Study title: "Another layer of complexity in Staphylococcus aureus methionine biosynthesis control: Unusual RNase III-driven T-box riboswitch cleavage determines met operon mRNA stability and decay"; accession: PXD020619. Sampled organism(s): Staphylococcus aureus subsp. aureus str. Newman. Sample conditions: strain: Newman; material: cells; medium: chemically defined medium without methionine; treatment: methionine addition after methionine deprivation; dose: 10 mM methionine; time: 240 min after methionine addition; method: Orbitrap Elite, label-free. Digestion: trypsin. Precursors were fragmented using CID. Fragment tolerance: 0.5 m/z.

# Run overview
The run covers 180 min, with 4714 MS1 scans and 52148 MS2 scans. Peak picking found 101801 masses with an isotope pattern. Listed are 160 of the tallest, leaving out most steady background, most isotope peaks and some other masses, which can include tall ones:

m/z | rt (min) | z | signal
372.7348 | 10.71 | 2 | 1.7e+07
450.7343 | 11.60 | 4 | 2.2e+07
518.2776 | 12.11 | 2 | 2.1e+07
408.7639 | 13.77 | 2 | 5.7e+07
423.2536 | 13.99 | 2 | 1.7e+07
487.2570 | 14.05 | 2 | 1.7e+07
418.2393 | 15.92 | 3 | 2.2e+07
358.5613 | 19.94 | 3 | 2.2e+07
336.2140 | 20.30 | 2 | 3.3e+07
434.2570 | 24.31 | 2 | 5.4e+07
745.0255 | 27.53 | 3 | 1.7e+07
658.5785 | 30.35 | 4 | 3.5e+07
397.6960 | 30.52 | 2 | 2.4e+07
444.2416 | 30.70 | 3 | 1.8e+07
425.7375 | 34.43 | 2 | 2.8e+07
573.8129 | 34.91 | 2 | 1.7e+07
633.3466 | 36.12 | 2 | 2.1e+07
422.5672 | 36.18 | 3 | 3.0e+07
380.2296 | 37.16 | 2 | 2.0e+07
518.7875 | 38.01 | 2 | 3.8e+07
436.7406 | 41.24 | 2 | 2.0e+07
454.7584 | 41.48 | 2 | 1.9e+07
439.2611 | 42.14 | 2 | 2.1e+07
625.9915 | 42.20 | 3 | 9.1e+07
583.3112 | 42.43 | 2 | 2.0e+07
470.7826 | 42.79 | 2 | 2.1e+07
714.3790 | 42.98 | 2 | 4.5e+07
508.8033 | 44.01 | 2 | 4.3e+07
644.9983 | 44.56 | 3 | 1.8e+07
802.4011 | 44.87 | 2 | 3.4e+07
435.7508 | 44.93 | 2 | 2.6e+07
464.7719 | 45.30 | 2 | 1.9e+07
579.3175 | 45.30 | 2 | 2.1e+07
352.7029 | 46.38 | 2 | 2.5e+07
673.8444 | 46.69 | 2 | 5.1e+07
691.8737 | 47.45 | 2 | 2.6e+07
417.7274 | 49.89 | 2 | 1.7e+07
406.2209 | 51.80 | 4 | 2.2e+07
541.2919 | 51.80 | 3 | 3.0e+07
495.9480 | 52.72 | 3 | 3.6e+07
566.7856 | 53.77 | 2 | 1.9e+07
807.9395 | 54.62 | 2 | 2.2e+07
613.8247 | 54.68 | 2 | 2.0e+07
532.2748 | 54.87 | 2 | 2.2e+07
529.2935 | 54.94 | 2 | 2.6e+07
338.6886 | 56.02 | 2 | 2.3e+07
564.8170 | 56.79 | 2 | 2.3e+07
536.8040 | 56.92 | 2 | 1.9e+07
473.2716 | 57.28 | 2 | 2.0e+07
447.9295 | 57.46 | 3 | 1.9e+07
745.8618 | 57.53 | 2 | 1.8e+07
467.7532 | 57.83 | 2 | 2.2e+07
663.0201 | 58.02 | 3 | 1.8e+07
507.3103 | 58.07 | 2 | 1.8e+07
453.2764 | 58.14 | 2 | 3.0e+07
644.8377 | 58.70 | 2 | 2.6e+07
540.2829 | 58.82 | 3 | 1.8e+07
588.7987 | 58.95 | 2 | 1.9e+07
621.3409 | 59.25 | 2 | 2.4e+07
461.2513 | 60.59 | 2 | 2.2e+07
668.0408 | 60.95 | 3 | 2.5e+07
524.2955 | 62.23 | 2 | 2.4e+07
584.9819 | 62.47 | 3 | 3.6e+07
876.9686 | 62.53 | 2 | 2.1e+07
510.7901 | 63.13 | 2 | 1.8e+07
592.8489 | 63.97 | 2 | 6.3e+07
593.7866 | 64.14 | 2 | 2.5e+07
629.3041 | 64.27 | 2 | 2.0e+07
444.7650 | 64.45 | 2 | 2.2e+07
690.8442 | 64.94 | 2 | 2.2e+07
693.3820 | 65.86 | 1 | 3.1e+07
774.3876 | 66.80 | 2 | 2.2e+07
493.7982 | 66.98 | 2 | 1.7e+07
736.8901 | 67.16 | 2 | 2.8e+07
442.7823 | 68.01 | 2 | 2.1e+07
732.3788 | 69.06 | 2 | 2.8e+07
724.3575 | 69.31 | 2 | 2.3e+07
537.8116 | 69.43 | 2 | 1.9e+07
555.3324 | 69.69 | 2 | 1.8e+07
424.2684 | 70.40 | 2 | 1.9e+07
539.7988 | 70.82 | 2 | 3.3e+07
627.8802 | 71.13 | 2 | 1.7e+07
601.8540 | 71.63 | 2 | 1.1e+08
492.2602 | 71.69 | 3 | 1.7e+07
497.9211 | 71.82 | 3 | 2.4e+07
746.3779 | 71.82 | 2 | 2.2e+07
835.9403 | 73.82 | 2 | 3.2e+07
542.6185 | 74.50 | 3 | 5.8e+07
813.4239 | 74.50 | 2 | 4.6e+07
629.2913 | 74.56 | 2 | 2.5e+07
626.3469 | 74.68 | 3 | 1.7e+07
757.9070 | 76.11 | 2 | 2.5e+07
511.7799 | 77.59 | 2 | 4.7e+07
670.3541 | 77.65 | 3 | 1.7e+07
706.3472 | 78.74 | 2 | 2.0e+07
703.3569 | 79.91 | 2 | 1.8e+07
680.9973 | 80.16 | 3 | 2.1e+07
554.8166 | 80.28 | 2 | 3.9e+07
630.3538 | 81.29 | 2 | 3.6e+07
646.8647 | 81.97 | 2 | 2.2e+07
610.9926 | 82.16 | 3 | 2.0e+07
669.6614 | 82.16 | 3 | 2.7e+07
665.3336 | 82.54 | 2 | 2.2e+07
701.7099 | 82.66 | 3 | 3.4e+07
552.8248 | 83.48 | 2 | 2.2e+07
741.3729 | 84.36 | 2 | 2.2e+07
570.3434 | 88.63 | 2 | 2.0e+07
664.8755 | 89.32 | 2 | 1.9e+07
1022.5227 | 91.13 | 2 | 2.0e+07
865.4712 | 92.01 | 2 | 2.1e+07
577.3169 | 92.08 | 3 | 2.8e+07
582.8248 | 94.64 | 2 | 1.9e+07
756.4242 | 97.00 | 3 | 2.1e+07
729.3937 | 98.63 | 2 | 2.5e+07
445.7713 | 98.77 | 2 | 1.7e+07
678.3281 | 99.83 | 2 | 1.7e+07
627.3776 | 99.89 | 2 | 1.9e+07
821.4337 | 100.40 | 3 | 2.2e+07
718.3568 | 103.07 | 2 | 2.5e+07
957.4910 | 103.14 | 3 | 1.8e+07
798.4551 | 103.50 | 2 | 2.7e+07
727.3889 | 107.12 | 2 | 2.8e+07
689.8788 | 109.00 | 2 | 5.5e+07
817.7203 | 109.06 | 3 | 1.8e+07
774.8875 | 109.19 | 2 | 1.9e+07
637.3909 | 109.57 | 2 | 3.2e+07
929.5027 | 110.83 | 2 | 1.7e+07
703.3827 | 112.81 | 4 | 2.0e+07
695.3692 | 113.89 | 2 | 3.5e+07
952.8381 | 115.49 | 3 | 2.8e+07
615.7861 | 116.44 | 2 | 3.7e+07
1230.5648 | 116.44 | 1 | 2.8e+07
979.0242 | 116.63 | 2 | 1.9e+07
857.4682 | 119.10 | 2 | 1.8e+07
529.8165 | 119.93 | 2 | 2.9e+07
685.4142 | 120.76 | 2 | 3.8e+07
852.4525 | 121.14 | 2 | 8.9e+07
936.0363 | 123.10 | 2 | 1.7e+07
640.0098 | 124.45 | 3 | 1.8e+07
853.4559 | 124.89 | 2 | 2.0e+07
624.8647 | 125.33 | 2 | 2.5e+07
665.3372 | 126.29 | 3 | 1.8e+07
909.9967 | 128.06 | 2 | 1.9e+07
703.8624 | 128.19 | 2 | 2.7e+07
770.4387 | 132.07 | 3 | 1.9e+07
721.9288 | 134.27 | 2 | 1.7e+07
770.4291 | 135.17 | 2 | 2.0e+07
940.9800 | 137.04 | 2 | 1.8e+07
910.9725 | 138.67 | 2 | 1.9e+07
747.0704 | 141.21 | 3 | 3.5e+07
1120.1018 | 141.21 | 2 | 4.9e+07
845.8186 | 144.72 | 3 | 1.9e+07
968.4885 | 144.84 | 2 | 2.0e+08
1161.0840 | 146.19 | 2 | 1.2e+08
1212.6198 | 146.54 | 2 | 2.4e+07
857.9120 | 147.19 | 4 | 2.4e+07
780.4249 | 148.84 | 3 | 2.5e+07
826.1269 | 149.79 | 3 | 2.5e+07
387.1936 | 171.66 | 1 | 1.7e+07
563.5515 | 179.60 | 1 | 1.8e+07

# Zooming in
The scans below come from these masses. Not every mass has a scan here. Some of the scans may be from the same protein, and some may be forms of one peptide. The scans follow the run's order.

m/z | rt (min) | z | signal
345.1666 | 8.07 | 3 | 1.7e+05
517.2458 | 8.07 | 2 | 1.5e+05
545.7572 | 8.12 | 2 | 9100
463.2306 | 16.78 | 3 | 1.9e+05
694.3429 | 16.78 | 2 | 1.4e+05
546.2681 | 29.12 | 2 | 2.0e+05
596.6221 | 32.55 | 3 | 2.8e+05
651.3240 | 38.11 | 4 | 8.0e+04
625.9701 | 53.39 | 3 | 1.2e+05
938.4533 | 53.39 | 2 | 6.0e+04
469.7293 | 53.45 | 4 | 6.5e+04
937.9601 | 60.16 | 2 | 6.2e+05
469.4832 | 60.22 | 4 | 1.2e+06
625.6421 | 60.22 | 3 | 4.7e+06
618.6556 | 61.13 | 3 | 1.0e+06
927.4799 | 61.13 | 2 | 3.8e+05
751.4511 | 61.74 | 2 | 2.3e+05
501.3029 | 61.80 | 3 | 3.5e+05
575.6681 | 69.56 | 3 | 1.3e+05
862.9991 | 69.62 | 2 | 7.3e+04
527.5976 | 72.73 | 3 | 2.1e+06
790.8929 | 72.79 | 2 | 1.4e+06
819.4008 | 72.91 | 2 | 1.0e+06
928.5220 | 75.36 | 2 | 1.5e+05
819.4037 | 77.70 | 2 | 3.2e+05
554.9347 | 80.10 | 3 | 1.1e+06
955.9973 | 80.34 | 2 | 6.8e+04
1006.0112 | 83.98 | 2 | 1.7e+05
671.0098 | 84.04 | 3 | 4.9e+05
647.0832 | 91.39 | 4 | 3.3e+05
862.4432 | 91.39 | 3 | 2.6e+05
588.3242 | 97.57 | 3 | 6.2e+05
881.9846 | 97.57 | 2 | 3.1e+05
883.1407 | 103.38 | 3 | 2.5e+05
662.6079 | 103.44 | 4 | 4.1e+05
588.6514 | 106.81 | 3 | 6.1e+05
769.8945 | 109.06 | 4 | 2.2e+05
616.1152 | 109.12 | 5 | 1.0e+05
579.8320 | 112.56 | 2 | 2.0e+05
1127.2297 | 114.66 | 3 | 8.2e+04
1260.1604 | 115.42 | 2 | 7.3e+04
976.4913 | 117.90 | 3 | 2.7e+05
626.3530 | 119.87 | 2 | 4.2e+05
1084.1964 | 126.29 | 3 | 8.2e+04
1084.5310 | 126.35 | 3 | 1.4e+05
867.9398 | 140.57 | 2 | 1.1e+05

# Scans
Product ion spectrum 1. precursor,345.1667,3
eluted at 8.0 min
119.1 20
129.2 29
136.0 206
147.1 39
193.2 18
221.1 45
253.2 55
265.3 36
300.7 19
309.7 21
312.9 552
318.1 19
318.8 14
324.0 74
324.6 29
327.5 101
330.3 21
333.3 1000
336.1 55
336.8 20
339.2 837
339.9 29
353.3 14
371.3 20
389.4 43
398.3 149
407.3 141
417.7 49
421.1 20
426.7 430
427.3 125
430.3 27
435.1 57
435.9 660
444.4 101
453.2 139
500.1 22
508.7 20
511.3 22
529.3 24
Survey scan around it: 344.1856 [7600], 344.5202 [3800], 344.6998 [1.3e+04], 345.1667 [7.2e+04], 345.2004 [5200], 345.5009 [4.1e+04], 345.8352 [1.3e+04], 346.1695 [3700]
Interpretation: YGFHGTSHK
Match confidence: 0.99
From: Acetate kinase (ackA, A6QHP5)
Fragment assignments:
* 333.3 = y6++
* 339.2 = prec-H2O+++
* 435.9 = y8++
* 136.0 = immonium Y
* 398.3 = y7-H2O++
* 407.3 = y7++
* 444.4 = b8++
* 253.2 = b4++
* 221.1 = b2
* 147.1 = y1
* 265.3 = y5++
* 529.3 = y5
* 371.3 = y3

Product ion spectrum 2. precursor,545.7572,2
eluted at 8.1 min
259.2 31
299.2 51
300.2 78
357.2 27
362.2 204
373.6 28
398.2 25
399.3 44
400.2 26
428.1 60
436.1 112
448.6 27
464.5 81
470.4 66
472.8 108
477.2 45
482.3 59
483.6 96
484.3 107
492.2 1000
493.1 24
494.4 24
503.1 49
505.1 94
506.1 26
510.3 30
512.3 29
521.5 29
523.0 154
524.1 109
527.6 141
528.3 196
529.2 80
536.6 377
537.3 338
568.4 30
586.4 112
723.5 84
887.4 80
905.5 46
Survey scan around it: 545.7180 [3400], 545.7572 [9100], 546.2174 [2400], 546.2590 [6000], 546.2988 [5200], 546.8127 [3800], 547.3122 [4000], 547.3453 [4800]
Compared with scan 1, this peptide measures about 57.02 Da heavier. Moved by the same mass, divided by the ion's charge: that scan's b8++ to 472.8, y3 to 428.1, y5 to 586.4, y6++ to 362.2, y7++ to 436.1.
Interpretation: YGFHGTSH[+57.0215]K
Match confidence: 0.65
Competing matches: YGFHGTSHK[+57.0215] (0.05); another sequence or form (0.30)
The peaks do not settle the modification site.
From: Acetate kinase (ackA, A6QHP5), if the peptide is right
Fragment assignments, assuming the first:
* 536.6 = prec-H2O++
* 362.2 = y6++
* 436.1 = y7++
* 586.4 = y5
* 472.8 = b8++
* 505.1 = b4
* 723.5 = y6
* 464.5 = y8++
* 428.1 = y3
* 477.2 = a4
* 568.4 = y5-H2O
* 512.3 = y4-NH3
* 506.1 = b4 iso1

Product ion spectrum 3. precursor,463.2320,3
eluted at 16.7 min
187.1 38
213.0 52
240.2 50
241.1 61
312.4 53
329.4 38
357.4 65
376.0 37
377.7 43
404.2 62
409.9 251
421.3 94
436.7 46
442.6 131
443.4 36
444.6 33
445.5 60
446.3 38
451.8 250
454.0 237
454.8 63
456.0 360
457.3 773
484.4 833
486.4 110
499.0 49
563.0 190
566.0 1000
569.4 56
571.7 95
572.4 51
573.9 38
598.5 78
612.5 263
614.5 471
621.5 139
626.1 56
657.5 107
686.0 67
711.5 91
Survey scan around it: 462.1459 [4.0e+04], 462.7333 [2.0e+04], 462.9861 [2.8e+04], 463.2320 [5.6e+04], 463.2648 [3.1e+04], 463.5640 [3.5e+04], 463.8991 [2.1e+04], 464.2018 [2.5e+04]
Interpretation: C[+57.0215]PYGPRPGEQVK
Match confidence: 0.99
From: Glutamate racemase (murI, A6QG53)
Fragment assignments:
* 566.0 = y10++
* 484.4 = y9++
* 457.3 = prec-H2O+++
* 614.5 = y11++
* 456.0 = y8++
* 612.5 = b11-H2O++
* 409.9 = y11+++
* 563.0 = b10-H2O++
* 621.5 = b11++
* 486.4 = y4-NH3
* 657.5 = y6
* 571.7 = b10++
* 421.3 = b3
* 329.4 = y6++

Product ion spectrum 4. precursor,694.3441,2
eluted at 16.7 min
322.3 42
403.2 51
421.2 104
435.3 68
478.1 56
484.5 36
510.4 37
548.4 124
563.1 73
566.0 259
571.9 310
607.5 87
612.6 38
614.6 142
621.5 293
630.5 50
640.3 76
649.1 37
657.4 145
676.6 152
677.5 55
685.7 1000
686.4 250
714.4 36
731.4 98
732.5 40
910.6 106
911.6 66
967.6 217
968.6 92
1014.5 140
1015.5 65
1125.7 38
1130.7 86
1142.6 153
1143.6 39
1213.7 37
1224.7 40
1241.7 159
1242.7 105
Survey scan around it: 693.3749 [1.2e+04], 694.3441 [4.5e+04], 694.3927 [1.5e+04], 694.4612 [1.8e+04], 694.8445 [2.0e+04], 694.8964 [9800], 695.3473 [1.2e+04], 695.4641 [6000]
Same neutral mass as scan 3, at another charge and at about the same time. Recurring here: that scan's b3, b10++, b11++, y6, y9++, y10++ and y11++.
Interpretation: C[+57.0215]PYGPRPGEQVK
Match confidence: 0.99
From: Glutamate racemase (murI, A6QG53)
Fragment assignments:
* 685.7 = prec-H2O++
* 571.9 = b10++
* 621.5 = b11++
* 566.0 = y10++
* 967.6 = y9
* 1241.7 = b11
* 1142.6 = b10
* 657.4 = y6
* 614.6 = y11++
* 1014.5 = b9
* 910.6 = y8
* 1242.7 = b11 iso1
* 421.2 = b3
* 731.4 = b6
* 968.6 = y9 iso1
* 1130.7 = y10
* 911.6 = y8 iso1
* 1015.5 = b9 iso1
* 478.1 = b4
* 403.2 = b3-H2O
* 1224.7 = b11-NH3
* 732.5 = b6 iso1
* 1143.6 = b10 iso1
* 1125.7 = b10-NH3
* 1213.7 = a11
* 714.4 = b6-NH3
* 484.5 = y9++

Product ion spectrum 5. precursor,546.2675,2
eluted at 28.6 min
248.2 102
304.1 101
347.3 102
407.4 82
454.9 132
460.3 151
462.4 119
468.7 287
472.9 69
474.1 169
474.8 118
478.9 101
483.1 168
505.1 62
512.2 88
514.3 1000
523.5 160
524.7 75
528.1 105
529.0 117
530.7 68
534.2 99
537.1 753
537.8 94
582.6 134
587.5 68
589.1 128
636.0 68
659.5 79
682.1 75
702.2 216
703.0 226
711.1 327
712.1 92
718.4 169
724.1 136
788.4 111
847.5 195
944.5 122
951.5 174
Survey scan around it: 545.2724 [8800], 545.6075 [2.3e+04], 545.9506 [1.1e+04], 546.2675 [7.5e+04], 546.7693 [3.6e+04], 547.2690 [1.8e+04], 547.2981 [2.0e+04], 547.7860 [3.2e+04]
Interpretation: M[+15.9949]PEEELVTK
Match confidence: 0.99
From: Acetate kinase (ackA, A6QHP5)
Fragment assignments:
* 537.1 = prec-H2O++
* 847.5 = y7
* 718.4 = y6
* 460.3 = y4
* 944.5 = y8
* 248.2 = y2
* 347.3 = y3
* 472.9 = y8++

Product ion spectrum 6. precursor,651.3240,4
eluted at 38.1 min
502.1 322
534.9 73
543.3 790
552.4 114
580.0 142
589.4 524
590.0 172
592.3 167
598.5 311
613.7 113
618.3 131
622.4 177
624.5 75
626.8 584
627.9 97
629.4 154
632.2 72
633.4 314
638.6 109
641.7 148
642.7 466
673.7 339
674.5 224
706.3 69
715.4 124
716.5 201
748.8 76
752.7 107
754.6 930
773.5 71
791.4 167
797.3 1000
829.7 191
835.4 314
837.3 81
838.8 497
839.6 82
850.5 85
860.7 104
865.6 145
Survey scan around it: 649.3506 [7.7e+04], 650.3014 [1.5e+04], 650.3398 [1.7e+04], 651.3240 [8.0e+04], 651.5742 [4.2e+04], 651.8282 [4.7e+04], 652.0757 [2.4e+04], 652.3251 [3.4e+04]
Interpretation: VNKNEHDFDRRPNDEAITIYR
Match confidence: 0.98
From: Uncharacterized protein (NWMN_0314, A0A0H3K6U2)
Fragment assignments:
* 797.3 = y19+++
* 754.6 = y18+++ or b12++
* 589.4 = y14+++
* 502.1 = y12+++
* 835.4 = y20+++
* 865.6 = y7
* 552.4 = y4
* 752.7 = y12++
* 837.3 = b7
* 706.3 = b11++

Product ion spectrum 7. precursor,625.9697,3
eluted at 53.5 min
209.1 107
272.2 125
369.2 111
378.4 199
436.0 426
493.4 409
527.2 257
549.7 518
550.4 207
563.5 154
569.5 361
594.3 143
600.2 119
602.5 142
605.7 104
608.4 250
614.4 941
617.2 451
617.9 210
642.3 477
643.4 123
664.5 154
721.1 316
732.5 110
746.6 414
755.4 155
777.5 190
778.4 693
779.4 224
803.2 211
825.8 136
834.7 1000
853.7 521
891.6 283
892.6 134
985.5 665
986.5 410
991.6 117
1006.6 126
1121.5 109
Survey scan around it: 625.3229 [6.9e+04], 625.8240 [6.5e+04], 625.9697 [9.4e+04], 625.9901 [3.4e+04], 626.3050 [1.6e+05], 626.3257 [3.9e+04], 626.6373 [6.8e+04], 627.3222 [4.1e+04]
Interpretation: AHNIINDIN[+0.9840]DIDGTGHR
Match confidence: 0.95
From: Acetate kinase (ackA, A6QHP5)
Fragment assignments:
* 834.7 = y15++
* 778.4 = b7
* 985.5 = y9
* 549.7 = y10++
* 642.3 = y6
* 436.0 = y8++
* 986.5 = y9 iso1
* 493.4 = y9++
* 721.1 = y13++
* 891.6 = b8
* 527.2 = y5
* 779.4 = b7 iso1
* 617.9 = b11++
* 378.4 = y7++
* 777.5 = y14++
* 755.4 = y7
* 664.5 = y12++
* 602.5 = y16+++
* 892.6 = b8 iso1
* 1006.6 = b9
* 643.4 = y6 iso1
* 369.2 = y3
* 1121.5 = b10
* 209.1 = b2

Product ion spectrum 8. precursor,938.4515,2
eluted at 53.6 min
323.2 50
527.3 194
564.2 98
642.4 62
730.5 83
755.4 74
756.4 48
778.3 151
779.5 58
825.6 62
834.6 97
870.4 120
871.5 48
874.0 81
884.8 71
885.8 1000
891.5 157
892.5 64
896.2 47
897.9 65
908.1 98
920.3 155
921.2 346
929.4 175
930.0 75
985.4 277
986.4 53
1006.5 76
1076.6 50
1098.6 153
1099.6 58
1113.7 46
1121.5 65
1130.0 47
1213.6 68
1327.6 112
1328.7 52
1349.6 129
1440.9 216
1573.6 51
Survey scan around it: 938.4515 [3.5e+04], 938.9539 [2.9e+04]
Same neutral mass as scan 7, at another charge and at about the same time. Recurring here: scan 7's b8, b9, b10, y5, y6, y7, y9 and y15++.
Interpretation: AHNIINDIN[+0.9840]DIDGTGHR
Match confidence: 0.99
From: Acetate kinase (ackA, A6QHP5)
Fragment assignments:
* 985.4 = y9
* 1440.9 = y13
* 527.3 = y5
* 929.4 = prec-H2O++
* 891.5 = b8
* 1098.6 = y10
* 778.3 = b7
* 1349.6 = b12
* 870.4 = y8
* 1327.6 = y12
* 834.6 = y15++
* 1006.5 = b9
* 755.4 = y7
* 1213.6 = y11
* 1121.5 = b10
* 892.5 = b8 iso1
* 825.6 = y15-H2O++
* 642.4 = y6
* 779.5 = b7 iso1
* 1099.6 = y10 iso1
* 986.4 = y9 iso1
* 1328.7 = y12 iso1
* 323.2 = b3
* 871.5 = y8 iso1
* 756.4 = y7 iso1

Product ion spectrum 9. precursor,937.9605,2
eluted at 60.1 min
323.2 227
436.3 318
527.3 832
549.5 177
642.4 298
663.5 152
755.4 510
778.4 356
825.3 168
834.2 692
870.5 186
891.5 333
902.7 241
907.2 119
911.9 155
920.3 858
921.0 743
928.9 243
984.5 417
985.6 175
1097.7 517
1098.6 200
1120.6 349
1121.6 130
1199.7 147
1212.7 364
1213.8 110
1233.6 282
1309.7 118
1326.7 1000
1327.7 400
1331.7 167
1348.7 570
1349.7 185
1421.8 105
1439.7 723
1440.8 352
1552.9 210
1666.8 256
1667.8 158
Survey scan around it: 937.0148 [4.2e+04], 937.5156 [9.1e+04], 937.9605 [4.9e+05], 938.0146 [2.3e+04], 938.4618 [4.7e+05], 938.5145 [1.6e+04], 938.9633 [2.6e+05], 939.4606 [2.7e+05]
Against scan 7, this peptide measures about 0.98 Da lighter. Shared peaks include that scan's b7, b8, y5, y6, y7 and y15++.
Interpretation: AHNIINDINDIDGTGHR
Match confidence: 0.99
From: Acetate kinase (ackA, A6QHP5)
Fragment assignments:
* 1326.7 = y12
* 527.3 = y5
* 1439.7 = y13
* 834.2 = y15++
* 1348.7 = b12
* 1097.7 = y10
* 755.4 = y7
* 984.5 = y9
* 1327.7 = y12 iso1
* 1212.7 = y11
* 778.4 = b7
* 1440.8 = y13 iso1
* 1120.6 = b10
* 891.5 = b8
* 436.3 = b4
* 642.4 = y6
* 1233.6 = b11
* 1666.8 = y15
* 928.9 = prec-H2O++
* 902.7 = y16++
* 323.2 = b3
* 1552.9 = y14
* 1098.6 = y10 iso1
* 870.5 = y8
* 1349.7 = b12 iso1
* 549.5 = b5 or y10++
* 985.6 = y9 iso1
* 1331.7 = b12-NH3
* 1667.8 = y15 iso1
* 663.5 = b6
* 1121.6 = b10 iso1
* 1213.8 = y11 iso1
* 1421.8 = y13-H2O

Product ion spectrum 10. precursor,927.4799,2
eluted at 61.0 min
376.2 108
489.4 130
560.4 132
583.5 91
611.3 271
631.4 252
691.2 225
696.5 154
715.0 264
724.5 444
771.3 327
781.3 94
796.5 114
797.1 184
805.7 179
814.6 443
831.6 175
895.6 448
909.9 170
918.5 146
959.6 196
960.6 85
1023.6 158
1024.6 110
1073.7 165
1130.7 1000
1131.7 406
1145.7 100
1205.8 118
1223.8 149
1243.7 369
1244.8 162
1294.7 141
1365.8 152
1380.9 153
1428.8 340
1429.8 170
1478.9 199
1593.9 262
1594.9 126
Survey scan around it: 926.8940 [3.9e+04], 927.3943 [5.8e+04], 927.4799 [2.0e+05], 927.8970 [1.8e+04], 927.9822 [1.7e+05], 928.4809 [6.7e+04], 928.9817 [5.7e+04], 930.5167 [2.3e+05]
Interpretation: IISC[+57.0215]HIGNGASIAAIDGGK
Match confidence: 0.99
From: Acetate kinase (ackA, A6QHP5)
Fragment assignments:
* 1130.7 = y13
* 895.6 = b8
* 724.5 = b6
* 814.6 = y17++
* 1131.7 = y13 iso1
* 1243.7 = y14
* 771.3 = y16++
* 611.3 = b5
* 1593.9 = b16
* 631.4 = y7
* 691.2 = y15++
* 1478.9 = b15
* 959.6 = y11
* 805.7 = y17-H2O++
* 831.6 = y9
* 1073.7 = y12
* 1244.8 = y14 iso1
* 1023.6 = b10
* 696.5 = a6
* 1380.9 = y15
* 1365.8 = b14
* 1223.8 = b12
* 918.5 = prec-H2O++
* 1294.7 = b13
* 560.4 = y6
* 489.4 = y5
* 1594.9 = b16 iso1
* 1205.8 = b12-H2O
* 1024.6 = b10 iso1
* 376.2 = y4
* 960.6 = y11 iso1

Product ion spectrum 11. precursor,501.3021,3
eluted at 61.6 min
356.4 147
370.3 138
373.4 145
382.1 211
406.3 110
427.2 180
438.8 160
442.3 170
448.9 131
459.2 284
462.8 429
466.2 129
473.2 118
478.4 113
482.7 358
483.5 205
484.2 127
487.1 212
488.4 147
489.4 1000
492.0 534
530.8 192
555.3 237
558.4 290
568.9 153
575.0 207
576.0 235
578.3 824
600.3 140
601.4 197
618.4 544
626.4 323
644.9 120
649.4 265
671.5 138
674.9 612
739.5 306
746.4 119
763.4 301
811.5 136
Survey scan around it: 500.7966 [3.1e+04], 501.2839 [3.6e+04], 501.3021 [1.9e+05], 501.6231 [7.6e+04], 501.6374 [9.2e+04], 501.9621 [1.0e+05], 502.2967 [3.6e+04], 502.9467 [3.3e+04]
Interpretation: SKLILAINAGSSSLK
Match confidence: 0.90
From: Acetate kinase (ackA, A6QHP5)
Fragment assignments:
* 578.3 = y6
* 462.8 = b9++
* 626.4 = b6
* 739.5 = b7
* 763.4 = y8
* 649.4 = y7
* 555.3 = b5
* 382.1 = y8++
* 530.8 = y11++
* 427.2 = b8++
* 442.3 = b4
* 438.8 = y9++
* 370.3 = b7++
* 746.4 = y8-NH3

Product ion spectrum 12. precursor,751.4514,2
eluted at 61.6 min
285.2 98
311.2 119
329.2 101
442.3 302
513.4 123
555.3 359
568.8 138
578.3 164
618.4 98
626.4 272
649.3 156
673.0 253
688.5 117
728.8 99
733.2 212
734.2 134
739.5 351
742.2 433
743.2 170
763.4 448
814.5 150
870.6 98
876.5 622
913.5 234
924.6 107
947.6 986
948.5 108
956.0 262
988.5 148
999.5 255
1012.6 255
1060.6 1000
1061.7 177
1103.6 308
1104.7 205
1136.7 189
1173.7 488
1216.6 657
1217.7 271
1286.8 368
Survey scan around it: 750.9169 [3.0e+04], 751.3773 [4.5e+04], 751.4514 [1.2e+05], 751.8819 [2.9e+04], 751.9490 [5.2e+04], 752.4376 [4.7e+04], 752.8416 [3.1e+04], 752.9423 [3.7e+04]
The same neutral mass as scan 11, at another charge and at about the same time. Shared peaks include scan 11's b4, b5, b6, b7, y6, y7 and y8.
Interpretation: SKLILAINAGSSSLK
Match confidence: 0.99
From: Acetate kinase (ackA, A6QHP5)
Fragment assignments:
* 1060.6 = y11
* 947.6 = y10
* 876.5 = y9
* 1173.7 = y12
* 763.4 = y8
* 742.2 = prec-H2O++
* 1286.8 = y13
* 555.3 = b5
* 739.5 = b7
* 442.3 = b4
* 626.4 = b6
* 1061.7 = y11 iso1
* 578.3 = y6
* 649.3 = y7
* 311.2 = b3-H2O
* 948.5 = y10 iso1
* 924.6 = b9
* 329.2 = b3

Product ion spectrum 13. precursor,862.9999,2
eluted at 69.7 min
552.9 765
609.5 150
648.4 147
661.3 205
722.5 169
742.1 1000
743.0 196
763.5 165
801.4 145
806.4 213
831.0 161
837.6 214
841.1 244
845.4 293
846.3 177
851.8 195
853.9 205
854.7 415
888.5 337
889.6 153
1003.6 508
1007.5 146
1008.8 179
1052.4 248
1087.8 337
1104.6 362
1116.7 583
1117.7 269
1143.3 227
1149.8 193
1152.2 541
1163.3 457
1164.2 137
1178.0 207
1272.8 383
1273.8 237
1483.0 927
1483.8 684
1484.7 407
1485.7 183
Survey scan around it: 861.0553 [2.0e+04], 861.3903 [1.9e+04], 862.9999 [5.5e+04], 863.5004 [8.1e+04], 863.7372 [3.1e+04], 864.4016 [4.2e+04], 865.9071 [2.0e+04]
Interpretation: NKPIGVIDSGVGGLTVAK
Match confidence: 0.90
From: Glutamate racemase (murI, A6QG53)
Fragment assignments:
* 742.1 = y16++
* 1483.0 = y16
* 1483.8 = y16 iso1
* 1116.7 = y12
* 1003.6 = y11
* 1272.8 = y14
* 888.5 = y10
* 1117.7 = y12 iso1
* 1273.8 = y14 iso1
* 837.6 = b8
* 806.4 = y17++
* 853.9 = prec-H2O++
* 722.5 = b7
* 889.6 = y10 iso1
* 609.5 = b6
* 801.4 = y9

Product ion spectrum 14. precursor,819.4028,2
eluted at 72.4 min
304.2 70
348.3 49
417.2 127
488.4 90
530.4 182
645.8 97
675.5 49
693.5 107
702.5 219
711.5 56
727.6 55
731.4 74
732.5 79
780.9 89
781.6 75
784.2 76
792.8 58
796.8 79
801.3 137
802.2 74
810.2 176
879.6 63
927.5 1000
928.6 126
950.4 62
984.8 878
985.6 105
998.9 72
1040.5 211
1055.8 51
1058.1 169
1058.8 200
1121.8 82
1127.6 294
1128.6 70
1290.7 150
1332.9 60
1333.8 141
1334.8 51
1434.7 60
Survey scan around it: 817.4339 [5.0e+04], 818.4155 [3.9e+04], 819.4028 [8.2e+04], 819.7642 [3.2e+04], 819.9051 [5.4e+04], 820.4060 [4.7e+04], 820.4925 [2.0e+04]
Interpretation: none found

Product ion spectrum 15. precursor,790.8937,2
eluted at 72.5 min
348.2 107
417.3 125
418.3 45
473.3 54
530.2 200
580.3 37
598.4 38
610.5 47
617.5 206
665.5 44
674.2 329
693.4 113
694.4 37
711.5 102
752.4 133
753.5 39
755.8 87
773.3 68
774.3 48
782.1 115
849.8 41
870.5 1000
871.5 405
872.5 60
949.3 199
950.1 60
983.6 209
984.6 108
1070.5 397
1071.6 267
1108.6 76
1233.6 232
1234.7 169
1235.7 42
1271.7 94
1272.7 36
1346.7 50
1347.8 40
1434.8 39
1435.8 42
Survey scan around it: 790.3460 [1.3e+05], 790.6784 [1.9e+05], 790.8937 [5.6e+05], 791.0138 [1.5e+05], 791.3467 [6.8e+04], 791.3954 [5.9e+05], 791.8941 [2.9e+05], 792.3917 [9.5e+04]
Interpretation: AYLYSLPYHYYK
Match confidence: 0.99
From: Acetate kinase (ackA, A6QHP5)
Fragment assignments:
* 870.5 = y6
* 871.5 = y6 iso1
* 1070.5 = y8
* 674.2 = y10++
* 1071.6 = y8 iso1
* 1233.6 = y9
* 983.6 = y7
* 617.5 = y9++
* 1234.7 = y9 iso1
* 782.1 = prec-H2O++
* 693.4 = b6-H2O
* 984.6 = y7 iso1
* 348.2 = b3
* 711.5 = b6
* 1271.7 = b10
* 755.8 = y11++
* 1108.6 = b9
* 773.3 = y5
* 473.3 = y3
* 1346.7 = y10
* 610.5 = y4
* 1435.8 = b11 iso1
* 1347.8 = y10 iso1
* 1434.8 = b11
* 598.4 = b5
* 580.3 = b5-H2O
* 694.4 = b6-H2O iso1
* 1272.7 = b10 iso1

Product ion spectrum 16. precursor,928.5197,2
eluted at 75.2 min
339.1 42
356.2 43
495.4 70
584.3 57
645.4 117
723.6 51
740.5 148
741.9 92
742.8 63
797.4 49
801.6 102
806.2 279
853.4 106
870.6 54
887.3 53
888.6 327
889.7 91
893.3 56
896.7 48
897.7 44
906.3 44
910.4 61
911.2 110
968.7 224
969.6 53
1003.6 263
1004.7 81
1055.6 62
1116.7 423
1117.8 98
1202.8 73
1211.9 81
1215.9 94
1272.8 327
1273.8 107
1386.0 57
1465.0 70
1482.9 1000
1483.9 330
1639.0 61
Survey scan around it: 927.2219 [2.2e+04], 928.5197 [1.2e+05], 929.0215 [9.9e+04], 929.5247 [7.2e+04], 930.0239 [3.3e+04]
Compared with scan 13, the neutral mass is about 131.04 Da heavier. The peaks in common include scan 13's y9, y10, y11, y12, y14, y16, y16++ and y17++. Moved by the same mass: scan 13's b6 to 740.5 (b7 here), b7 to 853.4 (b8 here), b8 to 968.7 (b9 here).
Interpretation: MNKPIGVIDSGVGGLTVAK
Match confidence: 0.99
From: Glutamate racemase (murI, A6QG53)
Fragment assignments:
* 1482.9 = y16
* 1116.7 = y12
* 1483.9 = y16 iso1
* 1272.8 = y14
* 888.6 = y10
* 806.2 = y17++
* 1003.6 = y11
* 968.7 = b9
* 740.5 = b7
* 645.4 = y7
* 1273.8 = y14 iso1
* 853.4 = b8
* 801.6 = y9
* 1117.8 = y12 iso1
* 1215.9 = y13
* 741.9 = y16++
* 889.7 = y10 iso1
* 1004.7 = y11 iso1
* 1211.9 = b12
* 1465.0 = y16-H2O
* 1055.6 = b10
* 1639.0 = b17
* 1386.0 = y15
* 584.3 = b5
* 870.6 = y10-H2O
* 969.6 = b9 iso1
* 723.6 = b7-NH3
* 356.2 = b3-H2O

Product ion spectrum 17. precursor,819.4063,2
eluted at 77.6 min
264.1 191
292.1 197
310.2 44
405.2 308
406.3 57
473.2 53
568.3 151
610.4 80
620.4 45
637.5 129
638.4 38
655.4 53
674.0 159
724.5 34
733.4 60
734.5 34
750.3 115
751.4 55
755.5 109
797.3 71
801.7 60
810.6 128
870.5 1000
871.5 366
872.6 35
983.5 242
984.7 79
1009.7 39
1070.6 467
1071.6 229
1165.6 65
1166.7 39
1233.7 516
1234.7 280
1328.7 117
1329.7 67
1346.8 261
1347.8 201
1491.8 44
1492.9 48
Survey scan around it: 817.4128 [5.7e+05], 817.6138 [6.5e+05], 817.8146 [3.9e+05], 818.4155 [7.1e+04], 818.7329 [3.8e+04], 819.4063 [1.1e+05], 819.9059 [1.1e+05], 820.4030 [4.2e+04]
Relative to scan 15, the neutral mass is about 57.03 Da heavier. The peaks in common include scan 15's y3, y4, y6, y7, y8, y9, y10 and y10++. Shifted by that mass: that scan's b3 to 405.2, b5 to 655.4, b9 to 1165.6, b10 to 1328.7.
Interpretation: [+57.0215]-AYLYSLPYHYYK
Match confidence: 0.80
Competing matches: another sequence or form (0.20)
From: Acetate kinase (ackA, A6QHP5), if the peptide is right
Fragment assignments:
* 870.5 = y6
* 1233.7 = y9
* 1070.6 = y8
* 871.5 = y6 iso1
* 405.2 = b3
* 1234.7 = y9 iso1
* 1346.8 = y10
* 983.5 = y7
* 1071.6 = y8 iso1
* 1347.8 = y10 iso1
* 292.1 = b2
* 264.1 = a2
* 674.0 = y10++
* 568.3 = b4
* 637.5 = b5-H2O
* 810.6 = prec-H2O++
* 1328.7 = b10
* 750.3 = b6-H2O
* 755.5 = y11++ or y5-H2O
* 610.4 = y4
* 984.7 = y7 iso1
* 1165.6 = b9
* 406.3 = b3 iso1
* 751.4 = b6-H2O iso1
* 655.4 = b5
* 473.2 = y3
* 1492.9 = y11-NH3
* 310.2 = y2
* 1166.7 = b9 iso1

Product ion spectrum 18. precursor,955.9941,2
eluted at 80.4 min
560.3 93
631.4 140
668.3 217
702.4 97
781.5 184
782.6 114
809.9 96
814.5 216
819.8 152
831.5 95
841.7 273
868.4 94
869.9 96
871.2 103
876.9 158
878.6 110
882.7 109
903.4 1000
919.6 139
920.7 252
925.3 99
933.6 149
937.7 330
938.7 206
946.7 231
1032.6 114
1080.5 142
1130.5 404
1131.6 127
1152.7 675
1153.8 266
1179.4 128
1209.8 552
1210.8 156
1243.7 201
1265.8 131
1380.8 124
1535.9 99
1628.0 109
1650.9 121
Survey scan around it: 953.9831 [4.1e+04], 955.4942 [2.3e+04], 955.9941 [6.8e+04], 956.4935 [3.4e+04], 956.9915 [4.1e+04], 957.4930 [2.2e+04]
Relative to scan 10, this peptide measures about 57.03 Da heavier. Shared peaks include scan 10's y6, y7, y9, y13, y14 and y15. Moved by the same mass: that scan's b5 to 668.3, b6 to 781.5, b10 to 1080.5, b15 to 1535.9, b16 to 1650.9.
Interpretation: [+57.0215]-IISC[+57.0215]HIGNGASIAAIDGGK
Match confidence: 0.85
Competing matches: another sequence or form (0.15)
From: Acetate kinase (ackA, A6QHP5)
Fragment assignments:
* 1130.5 = y13
* 668.3 = b5
* 814.5 = y17++ or y9-NH3
* 1243.7 = y14
* 781.5 = b6
* 1080.5 = b10
* 631.4 = y7
* 1131.6 = y13 iso1
* 1380.8 = y15
* 1650.9 = b16
* 782.6 = b6 iso1
* 1628.0 = y17
* 871.2 = y18++
* 1535.9 = b15
* 831.5 = y9
* 560.3 = y6

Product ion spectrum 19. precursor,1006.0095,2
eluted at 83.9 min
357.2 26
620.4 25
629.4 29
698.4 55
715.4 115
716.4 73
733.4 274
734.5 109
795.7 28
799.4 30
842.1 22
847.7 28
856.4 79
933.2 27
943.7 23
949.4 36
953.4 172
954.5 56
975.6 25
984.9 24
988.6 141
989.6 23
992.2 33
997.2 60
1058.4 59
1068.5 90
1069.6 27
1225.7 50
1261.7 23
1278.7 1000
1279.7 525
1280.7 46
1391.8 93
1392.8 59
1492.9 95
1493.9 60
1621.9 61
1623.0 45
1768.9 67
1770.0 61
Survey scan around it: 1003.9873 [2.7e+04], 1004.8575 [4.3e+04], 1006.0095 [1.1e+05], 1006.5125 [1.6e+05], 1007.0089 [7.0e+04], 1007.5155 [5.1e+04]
Interpretation: NKFETLPIDSANYIETR
Match confidence: 0.99
From: Purine nucleoside phosphorylase SAV1187 (SAV1187, Q99US8) (or a close relative)
Fragment assignments:
* 1278.7 = y11
* 1279.7 = y11 iso1
* 733.4 = b6
* 953.4 = y8
* 715.4 = b6-H2O
* 734.5 = b6 iso1
* 1492.9 = y13
* 1391.8 = y12
* 1068.5 = y9
* 1768.9 = y15
* 1621.9 = y14
* 1770.0 = y15 iso1
* 997.2 = prec-H2O++
* 1392.8 = y12 iso1
* 954.5 = y8 iso1
* 1623.0 = y14 iso1
* 1069.6 = y9 iso1
* 620.4 = b5
* 1261.7 = y11-NH3
* 943.7 = b8

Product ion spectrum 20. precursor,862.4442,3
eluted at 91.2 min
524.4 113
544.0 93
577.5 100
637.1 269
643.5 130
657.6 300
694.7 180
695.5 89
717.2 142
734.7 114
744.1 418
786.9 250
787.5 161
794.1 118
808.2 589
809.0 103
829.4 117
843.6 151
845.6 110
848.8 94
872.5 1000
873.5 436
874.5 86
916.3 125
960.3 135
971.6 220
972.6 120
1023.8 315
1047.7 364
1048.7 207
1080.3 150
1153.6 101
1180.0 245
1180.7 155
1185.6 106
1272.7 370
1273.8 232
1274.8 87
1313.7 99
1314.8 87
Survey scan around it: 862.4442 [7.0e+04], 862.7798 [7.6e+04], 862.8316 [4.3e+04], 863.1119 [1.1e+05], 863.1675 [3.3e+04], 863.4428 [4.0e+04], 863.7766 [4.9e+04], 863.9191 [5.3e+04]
Interpretation: INPHVEVHGVAC[+57.0215]PGFVPLVEQMR
Match confidence: 0.90
From: Glutamate racemase (murI, A6QG53)
Fragment assignments:
* 872.5 = y7
* 808.2 = b15++
* 873.5 = y7 iso1
* 1272.7 = y11
* 657.6 = b12++
* 637.1 = y11++
* 1180.0 = y21++
* 1273.8 = y11 iso1
* 971.6 = y8
* 717.2 = y12++
* 972.6 = y8 iso1
* 734.7 = b14++
* 1153.6 = b11
* 577.5 = b11++
* 1313.7 = b12
* 1314.8 = b12 iso1

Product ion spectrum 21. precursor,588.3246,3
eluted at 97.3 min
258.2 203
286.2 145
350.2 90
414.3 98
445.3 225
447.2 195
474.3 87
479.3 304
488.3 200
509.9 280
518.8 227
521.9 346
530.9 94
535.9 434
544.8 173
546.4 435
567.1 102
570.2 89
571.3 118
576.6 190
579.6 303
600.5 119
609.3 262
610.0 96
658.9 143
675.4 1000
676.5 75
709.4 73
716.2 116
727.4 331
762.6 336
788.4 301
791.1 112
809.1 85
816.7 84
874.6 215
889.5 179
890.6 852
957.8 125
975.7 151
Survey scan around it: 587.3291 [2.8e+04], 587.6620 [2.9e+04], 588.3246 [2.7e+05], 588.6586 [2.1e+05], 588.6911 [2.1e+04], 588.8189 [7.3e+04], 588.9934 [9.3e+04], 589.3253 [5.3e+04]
Interpretation: IGLKDSIFTIEVNGEK
Match confidence: 0.99
From: Acetate kinase (ackA, A6QHP5)
Fragment assignments:
* 675.4 = y6
* 546.4 = y5
* 535.9 = b10-H2O++
* 727.4 = b7
* 479.3 = b9-H2O++
* 788.4 = y7
* 509.9 = y9-H2O++
* 609.3 = b11++
* 518.8 = y9++
* 445.3 = y8++
* 874.6 = b8
* 258.2 = y2-H2O
* 488.3 = b9++
* 447.2 = y4
* 889.5 = y8
* 975.7 = b9
* 658.9 = b12++
* 600.5 = b11-H2O++
* 716.2 = b13++
* 809.1 = b15++
* 709.4 = b7-H2O

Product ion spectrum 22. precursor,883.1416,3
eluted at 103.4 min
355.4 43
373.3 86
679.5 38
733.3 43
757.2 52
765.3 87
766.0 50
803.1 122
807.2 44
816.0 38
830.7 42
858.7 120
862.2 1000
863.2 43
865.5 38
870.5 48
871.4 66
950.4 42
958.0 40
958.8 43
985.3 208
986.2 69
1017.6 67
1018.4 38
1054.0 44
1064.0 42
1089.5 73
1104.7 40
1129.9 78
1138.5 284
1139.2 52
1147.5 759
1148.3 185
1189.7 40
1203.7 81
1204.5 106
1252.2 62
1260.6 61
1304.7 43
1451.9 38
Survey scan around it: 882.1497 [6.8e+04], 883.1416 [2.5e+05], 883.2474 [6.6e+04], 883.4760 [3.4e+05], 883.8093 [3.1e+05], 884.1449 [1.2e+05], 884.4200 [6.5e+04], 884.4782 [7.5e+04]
Interpretation: KLLPNIPHVAIFDTAFHQTMPEK
Match confidence: 0.99
From: Acetate kinase (ackA, A6QHP5)
Fragment assignments:
* 1147.5 = y20++
* 1138.5 = b20++ or y20-H2O++
* 985.3 = y17++
* 803.1 = y21+++
* 765.3 = y20+++
* 373.3 = y3
* 1203.7 = y21++
* 1017.6 = y8
* 870.5 = y7
* 733.3 = y6
* 1304.7 = y11
* 958.0 = b17++
* 1189.7 = y10
* 1018.4 = y8 iso1
* 816.0 = b15++
* 679.5 = b6

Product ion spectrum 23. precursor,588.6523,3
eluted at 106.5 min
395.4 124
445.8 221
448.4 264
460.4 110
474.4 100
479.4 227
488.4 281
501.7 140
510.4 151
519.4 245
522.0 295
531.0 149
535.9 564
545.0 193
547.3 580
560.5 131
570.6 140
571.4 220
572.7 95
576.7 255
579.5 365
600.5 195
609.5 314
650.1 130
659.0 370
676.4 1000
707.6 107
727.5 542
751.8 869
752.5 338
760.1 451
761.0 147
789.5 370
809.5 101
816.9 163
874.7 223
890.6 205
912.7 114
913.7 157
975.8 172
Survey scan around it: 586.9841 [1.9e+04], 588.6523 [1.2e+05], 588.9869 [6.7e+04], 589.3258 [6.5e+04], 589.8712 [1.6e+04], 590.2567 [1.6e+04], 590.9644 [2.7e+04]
Interpretation: IGLKDSIFTIEVDGEK
Match confidence: 0.90
From: Acetate kinase (ackA, A6QHP5) (or a close relative)
Fragment assignments:
* 676.4 = y6
* 547.3 = y5
* 535.9 = b10-H2O++
* 727.5 = b7
* 659.0 = b12++
* 789.5 = y7
* 609.5 = b11++
* 488.4 = b9++
* 448.4 = y4
* 519.4 = y9++
* 479.4 = b9-H2O++
* 874.7 = b8
* 445.8 = y8++
* 890.6 = y8
* 600.5 = b11-H2O++
* 545.0 = b10++
* 975.8 = b9
* 510.4 = b5-NH3 or y9-H2O++
* 650.1 = b12-H2O++
* 395.4 = b4-NH3 or y7++
* 707.6 = b13-H2O++
* 809.5 = b15++

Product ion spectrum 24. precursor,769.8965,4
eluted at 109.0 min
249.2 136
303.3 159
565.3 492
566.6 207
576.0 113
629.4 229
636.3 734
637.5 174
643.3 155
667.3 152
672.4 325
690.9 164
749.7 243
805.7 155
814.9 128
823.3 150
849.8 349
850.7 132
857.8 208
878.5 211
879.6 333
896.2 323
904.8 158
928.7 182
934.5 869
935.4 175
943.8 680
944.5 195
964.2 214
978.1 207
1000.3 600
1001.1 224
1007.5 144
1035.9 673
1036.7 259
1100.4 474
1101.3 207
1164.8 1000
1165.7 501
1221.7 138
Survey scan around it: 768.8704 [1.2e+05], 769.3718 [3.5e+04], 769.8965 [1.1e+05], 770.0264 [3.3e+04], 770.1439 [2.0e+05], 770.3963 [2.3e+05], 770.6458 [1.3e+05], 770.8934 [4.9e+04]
Interpretation: YIDDRPYNITQHQLQLAEEIAFDRK
Match confidence: 0.99
From: Purine nucleoside phosphorylase SAV1187 (SAV1187, Q99US8)
Fragment assignments:
* 1164.8 = b19++
* 934.5 = y23+++ or b15-H2O++
* 636.3 = y5
* 943.8 = b15++
* 1035.9 = b17++
* 1000.3 = b16++
* 565.3 = y4
* 1100.4 = b18++
* 849.8 = y14++
* 879.6 = b14++
* 896.2 = y22+++
* 749.7 = y6 or b12-H2O++
* 629.4 = b15+++
* 964.2 = y16++
* 878.5 = y7
* 857.8 = y21+++
* 637.5 = y5 iso1
* 303.3 = y2
* 643.3 = y16+++
* 805.7 = y20+++
* 667.3 = b16+++
* 823.3 = b13++
* 1007.5 = y8
* 249.2 = a2
* 576.0 = b9++

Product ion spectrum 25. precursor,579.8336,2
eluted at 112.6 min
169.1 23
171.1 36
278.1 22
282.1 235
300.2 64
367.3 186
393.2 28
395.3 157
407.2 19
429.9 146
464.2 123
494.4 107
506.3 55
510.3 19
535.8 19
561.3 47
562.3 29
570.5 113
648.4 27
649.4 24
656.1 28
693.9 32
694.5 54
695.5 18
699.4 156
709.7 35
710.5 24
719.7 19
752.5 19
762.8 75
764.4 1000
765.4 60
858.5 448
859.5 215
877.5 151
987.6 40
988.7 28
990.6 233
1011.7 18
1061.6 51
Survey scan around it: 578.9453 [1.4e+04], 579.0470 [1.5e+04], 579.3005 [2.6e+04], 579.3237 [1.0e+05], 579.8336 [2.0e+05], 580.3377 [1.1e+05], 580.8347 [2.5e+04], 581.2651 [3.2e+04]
Interpretation: PALIPFIMEK
Match confidence: 0.99
From: Acetate kinase (ackA, A6QHP5)
Fragment assignments:
* 764.4 = y6
* 282.1 = b3
* 990.6 = y8
* 367.3 = a4
* 395.3 = b4
* 877.5 = y7
* 765.4 = y6 iso1
* 1061.6 = y9
* 169.1 = b2
* 752.5 = b7
* 407.2 = y3

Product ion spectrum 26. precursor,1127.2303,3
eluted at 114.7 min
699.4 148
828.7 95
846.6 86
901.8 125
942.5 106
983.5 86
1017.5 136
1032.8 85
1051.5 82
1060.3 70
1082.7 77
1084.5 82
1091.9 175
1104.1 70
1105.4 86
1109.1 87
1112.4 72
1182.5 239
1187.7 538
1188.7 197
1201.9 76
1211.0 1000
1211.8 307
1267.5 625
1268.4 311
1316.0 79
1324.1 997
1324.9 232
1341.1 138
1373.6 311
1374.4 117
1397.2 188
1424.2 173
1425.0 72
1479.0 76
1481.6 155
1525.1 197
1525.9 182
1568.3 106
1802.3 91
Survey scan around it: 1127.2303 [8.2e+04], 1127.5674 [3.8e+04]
Interpretation: NSESDTVILGC[+57.0215]THYPLLYKPIYDYFGGKK at M+1
Match confidence: 0.90
Competing matches: N[+0.9840]SESDTVILGC[+57.0215]THYPLLYKPIYDYFGGKK (0.05)
The 1 Da shift has two readings: isotope or deamidation.
From: Glutamate racemase (murI, A6QG53)
Fragment assignments, assuming the first:
* 1211.0 = y20++
* 1324.1 = y22++
* 1267.5 = y21++
* 1187.7 = y10
* 1373.6 = y23++
* 1182.5 = y19++
* 1525.1 = y26++
* 1188.7 = y10 iso1
* 1424.2 = y24++
* 1481.6 = y25++
* 699.4 = y6
* 1341.1 = b23++
* 901.8 = y15++
* 1802.3 = y15
* 846.6 = b8
* 1032.8 = b18++
* 1051.5 = y17++
* 1316.0 = y11
* 1479.0 = y12
* 1060.3 = y27+++

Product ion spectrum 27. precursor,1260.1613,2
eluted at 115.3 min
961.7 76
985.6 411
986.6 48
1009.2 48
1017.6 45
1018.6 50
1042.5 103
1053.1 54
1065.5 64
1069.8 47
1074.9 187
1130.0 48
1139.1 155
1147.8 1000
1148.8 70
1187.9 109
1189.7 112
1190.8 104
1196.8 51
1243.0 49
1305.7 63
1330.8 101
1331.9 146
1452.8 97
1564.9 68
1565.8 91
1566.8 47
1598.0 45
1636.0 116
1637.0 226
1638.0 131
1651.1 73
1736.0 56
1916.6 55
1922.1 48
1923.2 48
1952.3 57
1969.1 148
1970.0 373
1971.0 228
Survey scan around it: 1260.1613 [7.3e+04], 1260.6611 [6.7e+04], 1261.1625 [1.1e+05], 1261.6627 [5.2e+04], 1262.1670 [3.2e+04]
Interpretation: LLPNIPHVAIFDTAFHQTMPEK
Match confidence: 0.60
Competing matches: another sequence or form (0.40)
From: Acetate kinase (ackA, A6QHP5), if the peptide is right
Fragment assignments:
* 1969.1 = y17
* 1636.0 = y14
* 1189.7 = y10
* 1187.9 = a11
* 1190.8 = y10 iso1
* 1330.8 = b12
* 1564.9 = y13
* 1017.6 = y8

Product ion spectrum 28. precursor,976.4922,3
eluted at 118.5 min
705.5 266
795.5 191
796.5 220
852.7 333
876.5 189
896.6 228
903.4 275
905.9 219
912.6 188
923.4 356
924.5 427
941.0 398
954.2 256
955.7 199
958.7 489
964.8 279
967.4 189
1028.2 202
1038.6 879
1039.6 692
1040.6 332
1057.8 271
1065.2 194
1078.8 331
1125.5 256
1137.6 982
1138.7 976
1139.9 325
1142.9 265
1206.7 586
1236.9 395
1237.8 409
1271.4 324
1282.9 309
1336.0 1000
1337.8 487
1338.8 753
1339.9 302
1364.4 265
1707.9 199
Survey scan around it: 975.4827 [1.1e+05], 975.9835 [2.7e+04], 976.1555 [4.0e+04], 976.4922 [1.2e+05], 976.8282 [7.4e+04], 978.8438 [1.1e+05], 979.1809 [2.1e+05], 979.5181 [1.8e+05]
Interpretation: unidentified

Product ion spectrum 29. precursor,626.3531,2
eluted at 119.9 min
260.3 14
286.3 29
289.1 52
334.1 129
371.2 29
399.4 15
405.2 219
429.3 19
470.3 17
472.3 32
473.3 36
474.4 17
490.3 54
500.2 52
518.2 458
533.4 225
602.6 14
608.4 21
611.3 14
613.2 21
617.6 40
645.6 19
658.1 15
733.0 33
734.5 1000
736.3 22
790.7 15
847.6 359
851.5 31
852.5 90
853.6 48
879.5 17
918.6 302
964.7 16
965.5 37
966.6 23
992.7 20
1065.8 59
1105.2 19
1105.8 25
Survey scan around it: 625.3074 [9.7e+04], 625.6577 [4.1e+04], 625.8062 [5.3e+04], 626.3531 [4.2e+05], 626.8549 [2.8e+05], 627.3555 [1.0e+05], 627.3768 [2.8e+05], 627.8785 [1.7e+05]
Interpretation: DAFALPYTIIK
Match confidence: 0.99
From: Uncharacterized protein (NWMN_0314, A0A0H3K6U2)
Fragment assignments:
* 734.5 = y6
* 518.2 = b5
* 847.6 = y7
* 918.6 = y8
* 533.4 = y9++
* 405.2 = b4
* 334.1 = b3
* 1065.8 = y9
* 490.3 = a5
* 500.2 = b5-H2O
* 617.6 = prec-H2O++
* 851.5 = a8
* 1105.8 = b10
* 879.5 = b8
* 260.3 = y2

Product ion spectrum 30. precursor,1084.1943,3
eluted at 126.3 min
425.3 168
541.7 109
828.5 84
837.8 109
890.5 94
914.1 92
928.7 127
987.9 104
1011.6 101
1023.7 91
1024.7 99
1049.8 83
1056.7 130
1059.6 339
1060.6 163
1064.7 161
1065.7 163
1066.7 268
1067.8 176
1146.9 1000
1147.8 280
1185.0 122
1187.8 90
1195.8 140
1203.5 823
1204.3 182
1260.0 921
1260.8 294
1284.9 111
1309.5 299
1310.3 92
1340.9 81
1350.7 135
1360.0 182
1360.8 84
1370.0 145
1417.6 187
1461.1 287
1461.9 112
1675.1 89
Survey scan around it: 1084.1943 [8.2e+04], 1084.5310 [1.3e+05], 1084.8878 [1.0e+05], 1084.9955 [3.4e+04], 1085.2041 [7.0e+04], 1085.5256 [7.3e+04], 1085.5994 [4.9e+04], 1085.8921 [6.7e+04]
Interpretation: NSESDTVILGC[+57.0215]THYPLLYKPIYDYFGGK
Match confidence: 0.99
From: Glutamate racemase (murI, A6QG53)
Fragment assignments:
* 1146.9 = y19++
* 1260.0 = y21++
* 1203.5 = y20++
* 1059.6 = y9
* 1309.5 = y22++
* 1461.1 = y25++
* 1417.6 = y24++
* 1360.0 = y23++
* 425.3 = y7++
* 1060.6 = y9 iso1
* 1350.7 = y11
* 837.8 = y14++ or b15++
* 987.9 = y16++
* 1023.7 = b18-H2O++
* 1187.8 = y10
* 828.5 = y14-H2O++ or b8-H2O
* 1340.9 = b23++

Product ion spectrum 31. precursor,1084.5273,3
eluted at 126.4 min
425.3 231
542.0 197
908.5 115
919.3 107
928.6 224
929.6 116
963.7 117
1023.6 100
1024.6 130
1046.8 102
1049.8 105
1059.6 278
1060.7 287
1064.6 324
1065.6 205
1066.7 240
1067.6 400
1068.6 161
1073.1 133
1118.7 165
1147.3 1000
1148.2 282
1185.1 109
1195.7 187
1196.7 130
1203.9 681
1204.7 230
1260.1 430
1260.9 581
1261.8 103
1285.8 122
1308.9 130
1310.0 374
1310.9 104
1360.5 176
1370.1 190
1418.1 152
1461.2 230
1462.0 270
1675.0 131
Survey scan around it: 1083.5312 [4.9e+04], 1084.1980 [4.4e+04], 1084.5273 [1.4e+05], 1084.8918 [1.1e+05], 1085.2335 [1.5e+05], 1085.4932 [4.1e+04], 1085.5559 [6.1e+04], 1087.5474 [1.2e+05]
Interpretation: no confident match

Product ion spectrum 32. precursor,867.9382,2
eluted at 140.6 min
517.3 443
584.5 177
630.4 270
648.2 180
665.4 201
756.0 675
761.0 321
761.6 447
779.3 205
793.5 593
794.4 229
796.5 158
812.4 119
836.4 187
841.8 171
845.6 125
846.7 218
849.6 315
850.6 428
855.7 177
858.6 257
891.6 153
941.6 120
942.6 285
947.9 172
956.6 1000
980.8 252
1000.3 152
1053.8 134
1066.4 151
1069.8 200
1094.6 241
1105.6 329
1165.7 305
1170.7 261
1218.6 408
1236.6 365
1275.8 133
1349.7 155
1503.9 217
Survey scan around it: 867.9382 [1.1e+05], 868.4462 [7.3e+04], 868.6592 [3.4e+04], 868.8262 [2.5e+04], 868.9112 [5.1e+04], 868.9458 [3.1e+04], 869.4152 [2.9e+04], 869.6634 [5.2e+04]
Interpretation: [-17.0265]-QLPNETIYYLGDIGR
Match confidence: 0.99
From: Glutamate racemase (murI, A6QG53)
Fragment assignments:
* 956.6 = y8
* 756.0 = y13++
* 793.5 = y7
* 517.3 = y5
* 1218.6 = b10
* 1105.6 = b9
* 942.6 = b8
* 630.4 = y6
* 1170.7 = y10
* 794.4 = y7 iso1
* 1503.9 = b13
* 1069.8 = y9
* 648.2 = b6-H2O
* 1275.8 = b11

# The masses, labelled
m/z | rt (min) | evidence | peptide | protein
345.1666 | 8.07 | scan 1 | YGFHGTSHK | ackA
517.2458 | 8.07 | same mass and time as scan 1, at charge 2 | YGFHGTSHK | ackA
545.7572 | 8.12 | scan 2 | YGFHGTSH[+57.0215]K (uncertain) | ackA, if the peptide is right
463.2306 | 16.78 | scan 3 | C[+57.0215]PYGPRPGEQVK | murI
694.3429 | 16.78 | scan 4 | C[+57.0215]PYGPRPGEQVK | murI
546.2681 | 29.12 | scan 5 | M[+15.9949]PEEELVTK | ackA
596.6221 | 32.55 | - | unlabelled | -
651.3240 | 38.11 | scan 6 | VNKNEHDFDRRPNDEAITIYR | Uncharacterized protein (A0A0H3K6U2)
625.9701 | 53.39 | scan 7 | AHNIINDIN[+0.9840]DIDGTGHR | ackA
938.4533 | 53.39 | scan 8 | AHNIINDIN[+0.9840]DIDGTGHR | ackA
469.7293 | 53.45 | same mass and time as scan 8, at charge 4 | AHNIINDIN[+0.9840]DIDGTGHR | ackA
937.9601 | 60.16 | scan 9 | AHNIINDINDIDGTGHR | ackA
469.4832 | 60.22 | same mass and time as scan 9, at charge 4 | AHNIINDINDIDGTGHR | ackA
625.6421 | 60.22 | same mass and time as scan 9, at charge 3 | AHNIINDINDIDGTGHR | ackA
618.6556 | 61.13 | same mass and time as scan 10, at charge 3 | IISC[+57.0215]HIGNGASIAAIDGGK | ackA
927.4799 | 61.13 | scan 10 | IISC[+57.0215]HIGNGASIAAIDGGK | ackA
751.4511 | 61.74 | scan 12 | SKLILAINAGSSSLK | ackA
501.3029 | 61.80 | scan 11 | SKLILAINAGSSSLK | ackA
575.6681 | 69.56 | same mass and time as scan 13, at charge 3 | NKPIGVIDSGVGGLTVAK | murI
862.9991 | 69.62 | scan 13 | NKPIGVIDSGVGGLTVAK | murI
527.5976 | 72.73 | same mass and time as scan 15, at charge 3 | AYLYSLPYHYYK | ackA
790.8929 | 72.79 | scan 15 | AYLYSLPYHYYK | ackA
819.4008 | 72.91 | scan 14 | unlabelled | -
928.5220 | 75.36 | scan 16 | MNKPIGVIDSGVGGLTVAK | murI
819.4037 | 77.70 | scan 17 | [+57.0215]-AYLYSLPYHYYK (uncertain) | ackA, if the peptide is right
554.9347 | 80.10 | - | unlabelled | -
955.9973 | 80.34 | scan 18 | [+57.0215]-IISC[+57.0215]HIGNGASIAAIDGGK | ackA
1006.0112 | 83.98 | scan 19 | NKFETLPIDSANYIETR | SAV1187 (or a close relative)
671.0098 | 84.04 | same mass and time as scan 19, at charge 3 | NKFETLPIDSANYIETR | SAV1187 (or a close relative)
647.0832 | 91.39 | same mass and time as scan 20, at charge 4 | INPHVEVHGVAC[+57.0215]PGFVPLVEQMR | murI
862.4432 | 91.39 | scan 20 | INPHVEVHGVAC[+57.0215]PGFVPLVEQMR | murI
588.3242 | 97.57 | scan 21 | IGLKDSIFTIEVNGEK | ackA
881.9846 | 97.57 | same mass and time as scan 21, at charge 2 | IGLKDSIFTIEVNGEK | ackA
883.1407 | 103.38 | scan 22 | KLLPNIPHVAIFDTAFHQTMPEK | ackA
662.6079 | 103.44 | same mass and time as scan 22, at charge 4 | KLLPNIPHVAIFDTAFHQTMPEK | ackA
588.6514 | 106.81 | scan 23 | IGLKDSIFTIEVDGEK | ackA (or a close relative)
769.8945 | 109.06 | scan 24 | YIDDRPYNITQHQLQLAEEIAFDRK | SAV1187
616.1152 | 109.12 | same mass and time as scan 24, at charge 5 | YIDDRPYNITQHQLQLAEEIAFDRK | SAV1187
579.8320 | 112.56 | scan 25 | PALIPFIMEK | ackA
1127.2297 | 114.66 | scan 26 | NSESDTVILGC[+57.0215]THYPLLYKPIYDYFGGKK at M+1 | murI
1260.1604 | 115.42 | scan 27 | LLPNIPHVAIFDTAFHQTMPEK (uncertain) | ackA, if the peptide is right
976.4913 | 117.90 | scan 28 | unlabelled | -
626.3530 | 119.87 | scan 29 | DAFALPYTIIK | Uncharacterized protein (A0A0H3K6U2)
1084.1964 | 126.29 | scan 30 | NSESDTVILGC[+57.0215]THYPLLYKPIYDYFGGK | murI
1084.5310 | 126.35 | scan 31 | unlabelled | -
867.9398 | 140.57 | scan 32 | [-17.0265]-QLPNETIYYLGDIGR | murI

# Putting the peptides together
- Scans 1, 5, 7, 8, 9, 10, 11, 12, 15, 18, 21, 22, 23 and 25: 10 peptides of Acetate kinase (ackA, A6QHP5). These scans cover residues 2-16, 22-30, 36-51, 74-90, 135-169, 176-184, 203-221 and 246-255 of its 400 residues. 1 of the peptides could also come from a close relative. Scans 2, 17 and 27 may belong here too.
- Scans 3, 4, 13, 16, 20, 26, 30 and 32: 7 peptides of Glutamate racemase (murI, A6QG53). These scans cover residues 1-19, 24-50, 132-154 and 174-202 of its 266 residues.
- Scans 6 and 29: 2 peptides of Uncharacterized protein (NWMN_0314, A0A0H3K6U2). These scans cover residues 12-22 and 243-263 of its 275 residues.
- Scans 19 and 24: 2 peptides of Purine nucleoside phosphorylase SAV1187 (SAV1187, Q99US8). These scans cover residues 46-70 and 186-202 of its 263 residues. 1 of the peptides could also come from a close relative.